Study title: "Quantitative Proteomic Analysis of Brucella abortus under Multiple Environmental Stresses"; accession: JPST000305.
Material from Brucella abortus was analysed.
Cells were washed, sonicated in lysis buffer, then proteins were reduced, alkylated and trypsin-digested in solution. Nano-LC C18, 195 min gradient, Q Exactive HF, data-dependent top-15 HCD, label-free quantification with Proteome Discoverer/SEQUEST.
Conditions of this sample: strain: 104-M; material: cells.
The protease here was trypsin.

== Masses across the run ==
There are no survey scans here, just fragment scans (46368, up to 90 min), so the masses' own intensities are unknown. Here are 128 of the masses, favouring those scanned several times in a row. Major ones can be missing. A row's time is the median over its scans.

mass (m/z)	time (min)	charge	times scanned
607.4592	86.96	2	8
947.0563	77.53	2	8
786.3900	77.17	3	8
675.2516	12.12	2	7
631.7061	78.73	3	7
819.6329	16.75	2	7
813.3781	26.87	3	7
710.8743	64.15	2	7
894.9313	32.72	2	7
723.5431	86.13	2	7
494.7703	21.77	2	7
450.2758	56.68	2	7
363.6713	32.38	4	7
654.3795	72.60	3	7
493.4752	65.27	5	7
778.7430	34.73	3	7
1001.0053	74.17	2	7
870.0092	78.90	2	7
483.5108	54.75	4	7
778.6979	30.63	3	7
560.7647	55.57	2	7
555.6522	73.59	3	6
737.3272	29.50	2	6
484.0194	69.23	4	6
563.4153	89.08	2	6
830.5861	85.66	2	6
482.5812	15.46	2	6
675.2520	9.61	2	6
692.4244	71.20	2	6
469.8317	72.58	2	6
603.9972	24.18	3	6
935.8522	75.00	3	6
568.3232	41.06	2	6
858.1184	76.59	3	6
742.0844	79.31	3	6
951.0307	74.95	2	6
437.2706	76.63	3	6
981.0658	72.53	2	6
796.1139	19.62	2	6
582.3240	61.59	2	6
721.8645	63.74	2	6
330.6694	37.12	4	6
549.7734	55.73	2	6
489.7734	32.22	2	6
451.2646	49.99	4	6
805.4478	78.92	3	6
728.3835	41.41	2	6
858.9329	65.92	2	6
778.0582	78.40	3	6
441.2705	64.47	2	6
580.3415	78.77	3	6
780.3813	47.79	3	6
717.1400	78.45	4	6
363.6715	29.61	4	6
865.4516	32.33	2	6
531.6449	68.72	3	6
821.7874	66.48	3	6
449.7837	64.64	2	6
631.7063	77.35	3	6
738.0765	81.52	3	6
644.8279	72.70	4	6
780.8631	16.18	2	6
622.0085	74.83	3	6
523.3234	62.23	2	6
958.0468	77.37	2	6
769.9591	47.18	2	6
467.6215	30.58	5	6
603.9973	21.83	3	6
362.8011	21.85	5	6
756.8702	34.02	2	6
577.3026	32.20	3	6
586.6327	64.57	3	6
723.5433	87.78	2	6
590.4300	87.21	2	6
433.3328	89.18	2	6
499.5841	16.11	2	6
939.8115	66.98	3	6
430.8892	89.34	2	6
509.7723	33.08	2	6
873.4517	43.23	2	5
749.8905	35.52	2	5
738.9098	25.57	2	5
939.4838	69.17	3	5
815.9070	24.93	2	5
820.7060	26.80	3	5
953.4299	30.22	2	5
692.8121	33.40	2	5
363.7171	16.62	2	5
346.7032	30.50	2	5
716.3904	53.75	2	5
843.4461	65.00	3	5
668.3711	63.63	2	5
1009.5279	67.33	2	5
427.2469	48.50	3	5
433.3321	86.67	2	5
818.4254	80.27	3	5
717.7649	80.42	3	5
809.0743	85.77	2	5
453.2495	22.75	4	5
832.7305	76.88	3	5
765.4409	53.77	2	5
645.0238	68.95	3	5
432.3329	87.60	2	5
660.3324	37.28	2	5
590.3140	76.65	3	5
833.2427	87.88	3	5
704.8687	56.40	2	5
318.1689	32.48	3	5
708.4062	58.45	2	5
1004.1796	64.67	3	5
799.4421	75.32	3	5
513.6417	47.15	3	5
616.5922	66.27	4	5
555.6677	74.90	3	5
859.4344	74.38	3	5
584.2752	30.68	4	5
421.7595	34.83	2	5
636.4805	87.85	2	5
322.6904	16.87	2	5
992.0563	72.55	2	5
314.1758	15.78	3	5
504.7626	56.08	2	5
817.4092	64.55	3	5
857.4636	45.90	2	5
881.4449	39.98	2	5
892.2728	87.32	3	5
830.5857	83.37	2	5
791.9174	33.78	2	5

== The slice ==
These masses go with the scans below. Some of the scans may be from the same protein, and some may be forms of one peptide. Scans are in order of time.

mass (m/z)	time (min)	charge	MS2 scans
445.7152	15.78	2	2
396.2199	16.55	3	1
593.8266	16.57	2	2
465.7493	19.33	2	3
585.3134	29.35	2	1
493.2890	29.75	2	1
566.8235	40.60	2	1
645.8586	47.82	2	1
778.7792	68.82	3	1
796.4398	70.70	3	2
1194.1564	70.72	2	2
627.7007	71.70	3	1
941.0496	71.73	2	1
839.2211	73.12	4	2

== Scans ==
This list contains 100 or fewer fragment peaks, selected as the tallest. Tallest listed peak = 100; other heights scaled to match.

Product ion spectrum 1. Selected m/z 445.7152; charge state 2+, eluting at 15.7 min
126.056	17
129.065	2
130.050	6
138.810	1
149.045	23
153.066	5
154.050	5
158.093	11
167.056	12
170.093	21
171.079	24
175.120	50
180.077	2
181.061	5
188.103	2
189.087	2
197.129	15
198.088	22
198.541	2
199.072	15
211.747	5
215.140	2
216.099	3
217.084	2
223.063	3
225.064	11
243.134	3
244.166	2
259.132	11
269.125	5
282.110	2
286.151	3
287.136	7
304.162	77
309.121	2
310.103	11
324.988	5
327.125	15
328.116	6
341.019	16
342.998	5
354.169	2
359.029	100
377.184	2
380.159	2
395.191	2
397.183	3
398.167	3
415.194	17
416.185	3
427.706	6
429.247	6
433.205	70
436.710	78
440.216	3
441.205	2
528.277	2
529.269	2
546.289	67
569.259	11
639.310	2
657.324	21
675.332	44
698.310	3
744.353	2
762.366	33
Peptide call: QSELEER, 0.99
Protein: Invasion associated locus B family protein (BruAb2_0649, Q577X4)
Fragment ions: y1-NH3 = 158.093, y1 = 175.120, a2 = 188.103, int(SE-CO) = 189.087, b2-H2O = 198.088, b2-NH3 = 199.072, int(EL-CO) = 215.140, b2 = 216.099, int(SE) = 217.084, int(EL) = 243.134, y2-H2O = 286.151, y2-NH3 = 287.136, y2 = 304.162, b3-NH3 = 328.116, y3-H2O = 415.194, y3 = 433.205, precursor-H2O 2+ = 436.710, b4-H2O = 440.216, y4-H2O = 528.277, y4 = 546.289, b5-H2O = 569.259, y5-H2O = 657.324, y5 = 675.332, y6-H2O = 744.353, y6 = 762.366

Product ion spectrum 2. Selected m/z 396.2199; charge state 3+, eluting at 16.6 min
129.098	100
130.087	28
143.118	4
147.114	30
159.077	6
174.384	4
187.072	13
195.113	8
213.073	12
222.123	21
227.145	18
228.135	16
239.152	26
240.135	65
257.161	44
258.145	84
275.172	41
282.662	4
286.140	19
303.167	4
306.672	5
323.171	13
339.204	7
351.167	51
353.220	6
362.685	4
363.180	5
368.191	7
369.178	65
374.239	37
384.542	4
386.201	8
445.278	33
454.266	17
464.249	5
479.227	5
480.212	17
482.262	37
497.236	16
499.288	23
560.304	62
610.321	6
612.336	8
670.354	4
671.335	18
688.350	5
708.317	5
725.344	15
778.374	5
Peptide call: QKELQDAVQK, 0.99
Protein: Invasion associated locus B family protein (BruAb2_0649, Q577X4)
Fragment ions: y1-NH3 = 130.087, y1 = 147.114, int(DA-CO) = 159.077, int(DA) = 187.072, int(VQ) = 228.135, b2-H2O = 239.152, b2-NH3 = 240.135, b2 = 257.161, y2-NH3 = 258.145, y2 = 275.172, int(DAV) = 286.140, b6-H2O 2+ = 362.685, b6-NH3 2+ = 363.180, b3-H2O = 368.191, b3-NH3 = 369.178, y3 = 374.239, b3 = 386.201, y4 = 445.278, b4-NH3 = 482.262, b4 = 499.288, y5 = 560.304, b5-NH3 = 610.321, y6-H2O = 670.354, y6-NH3 = 671.335, b6-NH3 = 725.344

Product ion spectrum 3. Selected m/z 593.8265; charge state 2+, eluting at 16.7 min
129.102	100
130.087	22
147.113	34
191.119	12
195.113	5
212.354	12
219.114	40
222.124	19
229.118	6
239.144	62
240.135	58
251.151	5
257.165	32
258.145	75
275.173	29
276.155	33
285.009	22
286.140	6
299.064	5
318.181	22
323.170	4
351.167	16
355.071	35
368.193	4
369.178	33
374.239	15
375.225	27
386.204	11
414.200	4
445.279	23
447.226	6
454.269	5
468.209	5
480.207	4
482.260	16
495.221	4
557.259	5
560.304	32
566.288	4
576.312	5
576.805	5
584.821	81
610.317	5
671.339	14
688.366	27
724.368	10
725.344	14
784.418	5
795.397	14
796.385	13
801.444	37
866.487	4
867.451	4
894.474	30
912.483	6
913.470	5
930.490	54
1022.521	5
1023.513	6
Same neutral mass as scan 2, in a different charge state and at about the same time. Shared peaks include that scan's b2, b3, y1, y2, y3, y4 and y5.
Peptide call: QKELQDAVQK, 0.99
Protein: Invasion associated locus B family protein (BruAb2_0649, Q577X4)
Fragment ions: y1-H2O = 129.102, y1-NH3 = 130.087, y1 = 147.113, b2-NH3 = 240.135, b2 = 257.165, y2-NH3 = 258.145, y2 = 275.173, int(DAV) = 286.140, b3-H2O = 368.193, b3-NH3 = 369.178, y3 = 374.239, b3 = 386.204, int(QDAV) = 414.200, y4 = 445.279, b4-NH3 = 482.260, y5 = 560.304, precursor-H2O 2+ = 584.821, b5-NH3 = 610.317, y6-NH3 = 671.339, y6 = 688.366, b6-H2O = 724.368, b6-NH3 = 725.344, y7-NH3 = 784.418, b7-H2O = 795.397, b7-NH3 = 796.385, y7 = 801.444, b8-H2O = 894.474, b8 = 912.483, y8-NH3 = 913.470, y8 = 930.490, b9-H2O = 1022.521, b9-NH3 = 1023.513

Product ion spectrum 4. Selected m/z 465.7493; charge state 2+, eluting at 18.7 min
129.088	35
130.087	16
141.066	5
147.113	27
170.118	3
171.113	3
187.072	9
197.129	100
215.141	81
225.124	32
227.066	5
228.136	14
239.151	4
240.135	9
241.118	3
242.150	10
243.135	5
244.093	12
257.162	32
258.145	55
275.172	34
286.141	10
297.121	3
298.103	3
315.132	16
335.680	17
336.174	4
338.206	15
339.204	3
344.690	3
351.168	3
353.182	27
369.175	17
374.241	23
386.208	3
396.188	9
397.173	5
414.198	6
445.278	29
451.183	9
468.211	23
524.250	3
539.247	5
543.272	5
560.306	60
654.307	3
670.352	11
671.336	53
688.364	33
Compared with scan 2, this peptide measures about 256.15 Da lighter. The peaks in common include that scan's y1, y2, y3, y4 and y5. Shifted by that mass: that scan's b4 to 243.135 (b2 here).
Peptide call: ELQDAVQK, 0.99
Protein: Invasion associated locus B family protein (BruAb2_0649, Q577X4)
Fragment ions: y1-NH3 = 130.087, y1 = 147.113, int(AV) = 171.113, int(DA) = 187.072, a2 = 215.141, b2-H2O = 225.124, int(VQ) = 228.136, int(LQ) = 242.150, b2 = 243.135, int(QD) = 244.093, y2-H2O = 257.162, y2-NH3 = 258.145, y2 = 275.172, int(DAV) = 286.141, int(QDA) = 315.132, y6-H2O 2+ = 335.680, y6-NH3 2+ = 336.174, y6 2+ = 344.690, b3-H2O = 353.182, y3 = 374.241, int(QDAV) = 414.198, y4 = 445.278, b4-H2O = 468.211, b5-H2O = 539.247, y5 = 560.306, y6-H2O = 670.352, y6-NH3 = 671.336, y6 = 688.364

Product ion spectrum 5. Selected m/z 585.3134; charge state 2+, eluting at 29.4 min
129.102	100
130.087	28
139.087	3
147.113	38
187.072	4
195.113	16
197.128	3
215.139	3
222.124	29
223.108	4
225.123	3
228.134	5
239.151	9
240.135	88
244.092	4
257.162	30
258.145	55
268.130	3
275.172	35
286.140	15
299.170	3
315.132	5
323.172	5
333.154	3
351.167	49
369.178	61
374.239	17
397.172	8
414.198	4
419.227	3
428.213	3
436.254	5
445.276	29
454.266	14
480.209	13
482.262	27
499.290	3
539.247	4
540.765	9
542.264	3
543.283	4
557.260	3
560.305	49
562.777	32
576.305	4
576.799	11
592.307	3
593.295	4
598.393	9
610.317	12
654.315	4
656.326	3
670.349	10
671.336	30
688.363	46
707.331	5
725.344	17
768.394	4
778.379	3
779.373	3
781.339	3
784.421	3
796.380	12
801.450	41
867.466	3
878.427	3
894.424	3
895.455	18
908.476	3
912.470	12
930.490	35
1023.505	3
Relative to scan 2, this peptide measures about 17.03 Da lighter. Shared peaks include scan 2's y1, y2, y3, y4 and y5. Moved by the same mass: that scan's b2 to 240.135, b3 to 369.178, b4 to 482.262.
Peptide call: [Gln->pyro-Glu]-QKELQDAVQK, 0.99
Protein: Invasion associated locus B family protein (BruAb2_0649, Q577X4)
Fragment ions: y1-H2O = 129.102, y1-NH3 = 130.087, y1 = 147.113, int(DA) = 187.072, b2-H2O = 222.124, b2-NH3 = 223.108, int(VQ) = 228.134, b2 = 240.135, int(QD) = 244.092, y2-H2O = 257.162, y2-NH3 = 258.145, y2 = 275.172, int(DAV) = 286.140, int(AVQ) = 299.170, int(QDA) = 315.132, b3-H2O = 351.167, b3 = 369.178, y3 = 374.239, int(QDAV) = 414.198, int(LQDA) = 428.213, y4 = 445.276, a4 = 454.266, b4 = 482.262, int(KELQ) = 499.290, y5-NH3 = 543.283, y5 = 560.305, precursor-H2O 2+ = 576.305, precursor-NH3 2+ = 576.799, b5-H2O = 592.307, b5-NH3 = 593.295, b5 = 610.317, y6-H2O = 670.349, y6-NH3 = 671.336, y6 = 688.363, b6-H2O = 707.331, b6 = 725.344, a7 = 768.394, b7-H2O = 778.379, y7-NH3 = 784.421, b7 = 796.380, y7 = 801.450, b8-NH3 = 878.427, b8 = 895.455, y8 = 930.490, b9 = 1023.505

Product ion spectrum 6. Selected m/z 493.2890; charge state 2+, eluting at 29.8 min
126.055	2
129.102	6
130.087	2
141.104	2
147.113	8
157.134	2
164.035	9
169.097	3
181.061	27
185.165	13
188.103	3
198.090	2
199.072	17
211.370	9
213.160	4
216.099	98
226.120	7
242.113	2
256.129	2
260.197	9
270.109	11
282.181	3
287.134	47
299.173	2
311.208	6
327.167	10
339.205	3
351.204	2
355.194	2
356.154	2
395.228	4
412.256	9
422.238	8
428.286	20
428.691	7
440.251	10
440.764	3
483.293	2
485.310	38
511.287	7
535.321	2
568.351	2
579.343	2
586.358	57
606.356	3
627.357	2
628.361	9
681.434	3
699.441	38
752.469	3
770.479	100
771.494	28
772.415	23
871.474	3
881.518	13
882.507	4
Peptide call: SQALTGPALK, 0.99
Protein: Invasion associated locus B family protein (BruAb2_0649, Q577X4)
Fragment ions: y1-H2O = 129.102, y1-NH3 = 130.087, int(PA-CO) = 141.104, y1 = 147.113, int(PA) = 169.097, a2 = 188.103, b2-H2O = 198.090, b2-NH3 = 199.072, b2 = 216.099, int(GPA) = 226.120, int(TGP) = 256.129, y2 = 260.197, b3-NH3 = 270.109, int(PAL) = 282.181, b3 = 287.134, int(TGPA) = 327.167, int(GPAL) = 339.205, y4 = 428.286, y9-H2O 2+ = 440.764, y5 = 485.310, y6-H2O = 568.351, y6 = 586.358, y7-H2O = 681.434, y7 = 699.441, y8-H2O = 752.469, y8 = 770.479, y9-NH3 = 881.518

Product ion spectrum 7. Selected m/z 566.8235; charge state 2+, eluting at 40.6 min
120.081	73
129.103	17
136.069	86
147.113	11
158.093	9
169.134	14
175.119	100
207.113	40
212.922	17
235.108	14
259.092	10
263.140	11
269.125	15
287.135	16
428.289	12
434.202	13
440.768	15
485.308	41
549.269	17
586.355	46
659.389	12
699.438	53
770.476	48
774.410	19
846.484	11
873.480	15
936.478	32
Relative to scan 6, the neutral mass is about 147.07 Da heavier. Recurring here: that scan's y1, y4, y5, y6, y7 and y8. Moved by the same mass: that scan's b3 to 434.202 (b4 here).
Peptide call: FSQALTGPALK, 0.99
Protein: Invasion associated locus B family protein (BruAb2_0649, Q577X4)
Fragment ions: immonium F = 120.081, y1-H2O = 129.103, y1 = 147.113, a2 = 207.113, b2 = 235.108, int(SQA-H2O) = 269.125, int(SQA) = 287.135, y4 = 428.289, b4 = 434.202, y9-H2O 2+ = 440.768, y5 = 485.308, y6 = 586.355, y7 = 699.438, y8 = 770.476

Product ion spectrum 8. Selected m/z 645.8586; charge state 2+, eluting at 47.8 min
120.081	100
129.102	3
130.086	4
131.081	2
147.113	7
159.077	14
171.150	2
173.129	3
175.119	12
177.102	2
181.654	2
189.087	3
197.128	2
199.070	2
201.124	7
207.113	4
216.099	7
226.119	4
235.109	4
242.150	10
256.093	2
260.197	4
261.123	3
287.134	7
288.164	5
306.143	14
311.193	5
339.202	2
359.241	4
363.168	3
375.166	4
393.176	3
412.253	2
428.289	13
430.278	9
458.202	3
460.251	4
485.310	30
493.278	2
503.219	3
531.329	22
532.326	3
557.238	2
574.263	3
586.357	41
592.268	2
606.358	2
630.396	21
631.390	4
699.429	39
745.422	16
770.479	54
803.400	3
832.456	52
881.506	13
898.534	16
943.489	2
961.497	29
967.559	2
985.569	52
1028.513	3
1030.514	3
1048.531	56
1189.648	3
Against scan 7, this peptide measures about 158.07 Da heavier. Recurring here: that scan's y1, y4, y5, y6, y7 and y8. Moved by the same mass: that scan's b2 to 393.176 (b4 here), b4 to 592.268 (b6 here).
Peptide call: TGFSQALTGPALK, 0.99
Protein: Invasion associated locus B family protein (BruAb2_0649, Q577X4)
Fragment ions: immonium F = 120.081, y1-H2O = 129.102, y1-NH3 = 130.086, a2 = 131.081, y1 = 147.113, b2 = 159.077, int(FS-CO) = 207.113, int(SQ) = 216.099, int(GPA) = 226.119, int(FS) = 235.109, y2 = 260.197, int(SQA) = 287.134, b3 = 306.143, int(GPAL) = 339.202, int(FSQ) = 363.168, b4-H2O = 375.166, b4 = 393.176, y4 = 428.289, y5 = 485.310, y10 2+ = 493.278, b5-H2O = 503.219, b6-H2O = 574.263, y6 = 586.357, b6 = 592.268, y7 = 699.429, y8 = 770.479, y9-NH3 = 881.506, y9 = 898.534, y10-H2O = 967.559, y10 = 985.569, y12 = 1189.648

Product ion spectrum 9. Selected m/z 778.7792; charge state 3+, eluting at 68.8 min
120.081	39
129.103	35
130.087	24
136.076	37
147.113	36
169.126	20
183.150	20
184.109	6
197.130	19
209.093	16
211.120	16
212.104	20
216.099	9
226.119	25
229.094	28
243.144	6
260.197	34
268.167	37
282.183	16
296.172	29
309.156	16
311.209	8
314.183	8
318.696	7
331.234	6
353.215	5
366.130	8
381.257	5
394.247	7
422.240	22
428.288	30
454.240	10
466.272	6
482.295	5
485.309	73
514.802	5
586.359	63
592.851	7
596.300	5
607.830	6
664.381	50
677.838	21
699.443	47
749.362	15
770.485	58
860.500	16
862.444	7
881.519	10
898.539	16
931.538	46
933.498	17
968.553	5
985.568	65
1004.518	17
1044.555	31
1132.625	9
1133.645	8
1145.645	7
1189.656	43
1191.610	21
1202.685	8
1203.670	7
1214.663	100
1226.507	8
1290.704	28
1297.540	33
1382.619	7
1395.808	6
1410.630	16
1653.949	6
Against scan 8, the neutral mass is about 1043.61 Da heavier. The peaks in common include scan 8's y4, y5, y6, y7, y8, y9, y10 and y12. Moved by the same mass: that scan's b2 to 1202.685 (b12 here).
Peptide call: NKPNPIPVALTGFSQALTGPALK, 0.99
Protein: Invasion associated locus B family protein (BruAb2_0649, Q577X4)
Fragment ions: immonium F = 120.081, y1-H2O = 129.103, y1-NH3 = 130.087, y1 = 147.113, int(PN-CO) = 184.109, int(PV) = 197.130, int(PN) = 212.104, int(SQ) = 216.099, b2-NH3 = 226.119, b2 = 243.144, y2 = 260.197, int(PVA) = 268.167, int(PAL) = 282.183, int(PNP) = 309.156, y3 = 331.234, b8-NH3 2+ = 422.240, y4 = 428.288, b4 = 454.240, b9 2+ = 466.272, int(PVALT) = 482.295, y5 = 485.309, y6 = 586.359, b12-H2O 2+ = 592.851, b6 = 664.381, y7 = 699.443, y8 = 770.485, b8 = 860.500, y9-NH3 = 881.519, y9 = 898.539, b9 = 931.538, y10-NH3 = 968.553, y10 = 985.568, y11 = 1132.625, y12 = 1189.656, b12 = 1202.685, y13 = 1290.704

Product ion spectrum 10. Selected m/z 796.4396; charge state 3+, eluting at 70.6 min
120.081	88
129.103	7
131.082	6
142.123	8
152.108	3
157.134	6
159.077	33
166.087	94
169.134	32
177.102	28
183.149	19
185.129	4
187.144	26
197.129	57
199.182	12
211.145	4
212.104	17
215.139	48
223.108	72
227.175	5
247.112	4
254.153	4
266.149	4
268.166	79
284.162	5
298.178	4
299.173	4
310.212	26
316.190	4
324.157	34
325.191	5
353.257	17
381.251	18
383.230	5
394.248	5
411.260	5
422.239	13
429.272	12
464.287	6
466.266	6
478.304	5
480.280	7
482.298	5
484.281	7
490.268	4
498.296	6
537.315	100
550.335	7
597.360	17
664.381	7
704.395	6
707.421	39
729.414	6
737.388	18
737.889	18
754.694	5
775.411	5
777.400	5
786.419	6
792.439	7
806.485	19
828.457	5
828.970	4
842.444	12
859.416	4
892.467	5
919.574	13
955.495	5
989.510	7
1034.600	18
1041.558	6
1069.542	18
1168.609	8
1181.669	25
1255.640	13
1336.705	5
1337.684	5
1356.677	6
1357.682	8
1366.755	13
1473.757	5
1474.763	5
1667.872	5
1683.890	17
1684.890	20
Peptide call: LTLTSVNYQNKPNPIPVALTGF, 0.90
Protein: Invasion associated locus B family protein (BruAb2_0649, Q577X4)
Fragment ions: immonium F = 120.081, int(TG-CO) = 131.082, int(AL-CO) = 157.134, int(TG) = 159.077, y1 = 166.087, int(PI-CO) = 183.149, int(AL) = 185.129, a2 = 187.144, b2-H2O = 197.129, int(PI) = 211.145, int(PN) = 212.104, b2 = 215.139, y2 = 223.108, int(PVA) = 268.166, b3-H2O = 310.212, y3 = 324.157, int(IPVA) = 381.251, b4-H2O = 411.260, int(PNPI) = 422.239, b4 = 429.272, int(PIPVA) = 478.304, int(PVALT) = 482.298, y5-H2O = 490.268, b5-H2O = 498.296, b6-H2O = 597.360, y7 = 704.395, b7 = 729.414, b13 2+ = 737.388, b13 2+ M+1 = 737.889, b14-NH3 2+ = 777.400, b15 2+ = 842.444, b8 = 892.467, b13 = 1473.757, b13 M+1 = 1474.763, b15 = 1683.890, b15 M+1 = 1684.890

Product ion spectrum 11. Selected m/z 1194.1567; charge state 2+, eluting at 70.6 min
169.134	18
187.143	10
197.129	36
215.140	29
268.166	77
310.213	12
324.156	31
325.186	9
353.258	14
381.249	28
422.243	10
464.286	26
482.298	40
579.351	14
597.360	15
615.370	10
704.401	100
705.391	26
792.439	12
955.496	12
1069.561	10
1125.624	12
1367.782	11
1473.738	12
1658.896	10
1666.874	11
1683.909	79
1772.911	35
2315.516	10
The same neutral mass as scan 10, in a different charge state and at about the same time. Shared peaks include that scan's b2, b15, y3 and y7.
Peptide call: LTLTSVNYQNKPNPIPVALTGF, 0.90
Protein: Invasion associated locus B family protein (BruAb2_0649, Q577X4)
Fragment ions: a2 = 187.143, b2-H2O = 197.129, b2 = 215.140, int(PVA) = 268.166, b3-H2O = 310.213, y3 = 324.156, int(NPI) = 325.186, int(IPVA) = 381.249, int(PNPI) = 422.243, int(PVALT) = 482.298, b6-H2O = 597.360, b6 = 615.370, y7 = 704.401, y11 = 1125.624, y13 = 1367.782, y15 = 1658.896, b15-NH3 = 1666.874, b15 = 1683.909, y16 = 1772.911

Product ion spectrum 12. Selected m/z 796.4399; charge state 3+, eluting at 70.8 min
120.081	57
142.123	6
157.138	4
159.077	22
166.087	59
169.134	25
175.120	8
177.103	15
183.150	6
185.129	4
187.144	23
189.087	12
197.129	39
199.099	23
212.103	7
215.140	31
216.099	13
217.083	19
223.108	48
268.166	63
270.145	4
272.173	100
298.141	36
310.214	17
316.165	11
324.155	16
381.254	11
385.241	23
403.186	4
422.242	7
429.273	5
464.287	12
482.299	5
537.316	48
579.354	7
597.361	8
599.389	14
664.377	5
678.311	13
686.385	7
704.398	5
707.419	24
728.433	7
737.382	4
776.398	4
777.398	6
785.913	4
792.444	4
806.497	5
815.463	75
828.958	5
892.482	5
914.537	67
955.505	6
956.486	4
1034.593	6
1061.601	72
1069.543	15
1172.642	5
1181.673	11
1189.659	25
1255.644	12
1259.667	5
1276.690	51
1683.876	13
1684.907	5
The same precursor as scan 10 and at about the same time. Recurring here: that scan's b2, b4, b8, b13 2+, y1, y2, y3 and y7.
Peptide call: LTLTSVNYQNKPNPIPVALTGF, 0.90
Protein: Invasion associated locus B family protein (BruAb2_0649, Q577X4)
Fragment ions: immonium F = 120.081, y1 = 166.087, a2 = 187.144, b2-H2O = 197.129, b2 = 215.140, y2 = 223.108, int(PVA) = 268.166, b3-H2O = 310.214, y3 = 324.155, int(IPVA) = 381.254, int(PNPI) = 422.242, b4 = 429.273, int(PVALT) = 482.299, b6-H2O = 597.361, y7-H2O = 686.385, y7 = 704.398, b13 2+ = 737.382, b14-NH3 2+ = 777.398, b14 2+ = 785.913, b8 = 892.482, y9 = 914.537

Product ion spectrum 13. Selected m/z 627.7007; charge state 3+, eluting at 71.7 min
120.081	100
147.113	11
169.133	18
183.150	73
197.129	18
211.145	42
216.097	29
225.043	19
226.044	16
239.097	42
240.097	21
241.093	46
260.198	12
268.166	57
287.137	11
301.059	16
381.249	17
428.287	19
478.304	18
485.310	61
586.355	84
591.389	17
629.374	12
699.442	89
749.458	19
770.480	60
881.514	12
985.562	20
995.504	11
Against scan 9, the neutral mass is about 453.24 Da lighter. Shared peaks include that scan's y1, y2, y4, y5, y6, y7, y8 and y10. Shifted by that mass: that scan's b6 to 211.145 (b2 here), b9 to 478.304 (b5 here), b12 to 749.458 (b8 here).
Peptide call: PIPVALTGFSQALTGPALK, 0.99
Protein: Invasion associated locus B family protein (BruAb2_0649, Q577X4)
Fragment ions: immonium F = 120.081, y1 = 147.113, int(PV-CO) = 169.133, a2 = 183.150, int(PV) = 197.129, b2 = 211.145, int(SQ) = 216.097, y2 = 260.198, int(PVA) = 268.166, int(SQA) = 287.137, int(IPVA) = 381.249, y4 = 428.287, b5 = 478.304, y5 = 485.310, y6 = 586.355, b6 = 591.389, y7 = 699.442, b8 = 749.458, y8 = 770.480, y9-NH3 = 881.514, y10 = 985.562

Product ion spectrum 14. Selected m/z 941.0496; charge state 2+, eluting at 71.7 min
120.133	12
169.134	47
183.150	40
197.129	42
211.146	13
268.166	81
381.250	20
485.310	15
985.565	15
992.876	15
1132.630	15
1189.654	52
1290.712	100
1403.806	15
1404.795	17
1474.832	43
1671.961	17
Same neutral mass as scan 13, in a different charge state and at about the same time. Shared peaks include that scan's b2, y5 and y10.
Peptide call: PIPVALTGFSQALTGPALK, 0.90
Protein: Invasion associated locus B family protein (BruAb2_0649, Q577X4)
Fragment ions: int(PV-CO) = 169.134, a2 = 183.150, int(PV) = 197.129, b2 = 211.146, int(PVA) = 268.166, int(IPVA) = 381.250, y5 = 485.310, y10 = 985.565, y11 = 1132.630, y12 = 1189.654, y13 = 1290.712, y14 = 1403.806, y15 = 1474.832

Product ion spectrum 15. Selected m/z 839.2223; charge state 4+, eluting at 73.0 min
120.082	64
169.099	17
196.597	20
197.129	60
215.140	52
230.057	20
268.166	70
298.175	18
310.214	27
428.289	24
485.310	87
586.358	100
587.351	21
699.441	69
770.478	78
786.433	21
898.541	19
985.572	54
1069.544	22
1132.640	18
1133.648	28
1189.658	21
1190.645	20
Relative to scan 12, the neutral mass is about 966.56 Da heavier. Shared peaks include that scan's b2. Moved by the same mass: that scan's y1 to 1132.640 (y11 here), y2 to 1189.658 (y12 here).
Peptide call: LTLTSVNYQNKPNPIPVALTGFSQALTGPALK, 0.90
Protein: Invasion associated locus B family protein (BruAb2_0649, Q577X4)
Fragment ions: immonium F = 120.082, int(PA) = 169.099, b2-H2O = 197.129, b2 = 215.140, int(PVA) = 268.166, b3-H2O = 310.214, y4 = 428.289, y5 = 485.310, y6 = 586.358, y7 = 699.441, y8 = 770.478, y9 = 898.541, y10 = 985.572, y11 = 1132.640, y12 = 1189.658

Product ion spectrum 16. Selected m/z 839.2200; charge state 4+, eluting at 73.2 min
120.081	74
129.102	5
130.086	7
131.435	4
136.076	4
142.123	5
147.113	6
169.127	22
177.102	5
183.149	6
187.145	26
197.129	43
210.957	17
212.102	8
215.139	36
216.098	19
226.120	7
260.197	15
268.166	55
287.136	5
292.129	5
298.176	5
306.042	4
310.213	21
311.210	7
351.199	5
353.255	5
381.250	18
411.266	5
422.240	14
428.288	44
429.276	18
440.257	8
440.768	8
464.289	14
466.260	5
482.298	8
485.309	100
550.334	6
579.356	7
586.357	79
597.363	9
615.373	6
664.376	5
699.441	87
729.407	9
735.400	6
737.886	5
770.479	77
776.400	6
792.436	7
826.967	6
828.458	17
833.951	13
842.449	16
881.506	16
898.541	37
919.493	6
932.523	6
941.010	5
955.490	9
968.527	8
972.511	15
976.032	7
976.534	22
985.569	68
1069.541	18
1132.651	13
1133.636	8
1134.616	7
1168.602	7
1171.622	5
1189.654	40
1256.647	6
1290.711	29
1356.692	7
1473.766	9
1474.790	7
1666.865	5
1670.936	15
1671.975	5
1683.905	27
Same precursor as scan 15 and at about the same time. Recurring here: scan 15's y5, y6, y7, y8, y9, y10, y11 and y12.
Peptide call: LTLTSVNYQNKPNPIPVALTGFSQALTGPALK, 0.99
Protein: Invasion associated locus B family protein (BruAb2_0649, Q577X4)
Fragment ions: immonium F = 120.081, y1-H2O = 129.102, y1-NH3 = 130.086, immonium Y = 136.076, y1 = 147.113, a2 = 187.145, b2-H2O = 197.129, int(PN) = 212.102, b2 = 215.139, int(SQ) = 216.098, int(GPA) = 226.120, y2 = 260.197, int(PVA) = 268.166, int(SQA) = 287.136, int(YQ) = 292.129, b3-H2O = 310.213, int(IPVA) = 381.250, b4-H2O = 411.266, int(PNPI) = 422.240, y4 = 428.288, b4 = 429.276, y9-H2O 2+ = 440.768, int(PVALT) = 482.298, y5 = 485.309, y6 = 586.357, b6-H2O = 597.363, b6 = 615.373, y7 = 699.441, b7 = 729.407, y8 = 770.479, y17-H2O 2+ = 826.967, b15-NH3 2+ = 833.951, b15 2+ = 842.449, y9-NH3 = 881.506, y9 = 898.541, y19-NH3 2+ = 932.523, b18 2+ = 976.032, y10 = 985.569, y11 = 1132.651, y12 = 1189.654, y13 = 1290.711, b13 = 1473.766, b15-NH3 = 1666.865, y17 = 1670.936, b15 = 1683.905

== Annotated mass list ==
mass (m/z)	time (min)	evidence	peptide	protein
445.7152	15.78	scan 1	QSELEER	Invasion associated locus B family protein (Q577X4)
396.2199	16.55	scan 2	QKELQDAVQK	Invasion associated locus B family protein (Q577X4)
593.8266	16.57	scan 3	QKELQDAVQK	Invasion associated locus B family protein (Q577X4)
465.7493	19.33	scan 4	ELQDAVQK	Invasion associated locus B family protein (Q577X4)
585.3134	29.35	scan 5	[Gln->pyro-Glu]-QKELQDAVQK	Invasion associated locus B family protein (Q577X4)
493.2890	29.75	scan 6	SQALTGPALK	Invasion associated locus B family protein (Q577X4)
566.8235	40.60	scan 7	FSQALTGPALK	Invasion associated locus B family protein (Q577X4)
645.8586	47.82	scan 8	TGFSQALTGPALK	Invasion associated locus B family protein (Q577X4)
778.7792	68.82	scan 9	NKPNPIPVALTGFSQALTGPALK	Invasion associated locus B family protein (Q577X4)
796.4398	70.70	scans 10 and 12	LTLTSVNYQNKPNPIPVALTGF	Invasion associated locus B family protein (Q577X4)
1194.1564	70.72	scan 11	LTLTSVNYQNKPNPIPVALTGF	Invasion associated locus B family protein (Q577X4)
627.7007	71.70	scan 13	PIPVALTGFSQALTGPALK	Invasion associated locus B family protein (Q577X4)
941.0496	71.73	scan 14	PIPVALTGFSQALTGPALK	Invasion associated locus B family protein (Q577X4)
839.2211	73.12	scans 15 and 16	LTLTSVNYQNKPNPIPVALTGFSQALTGPALK	Invasion associated locus B family protein (Q577X4)

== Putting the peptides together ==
- Scans 1, 2, 3, 4, 5, 6, 7, 8, 9, 10, 11, 12, 13, 14, 15 and 16: 10 peptides of Invasion associated locus B family protein (BruAb2_0649, Q577X4). These scans cover residues 136-184 of its 205 residues.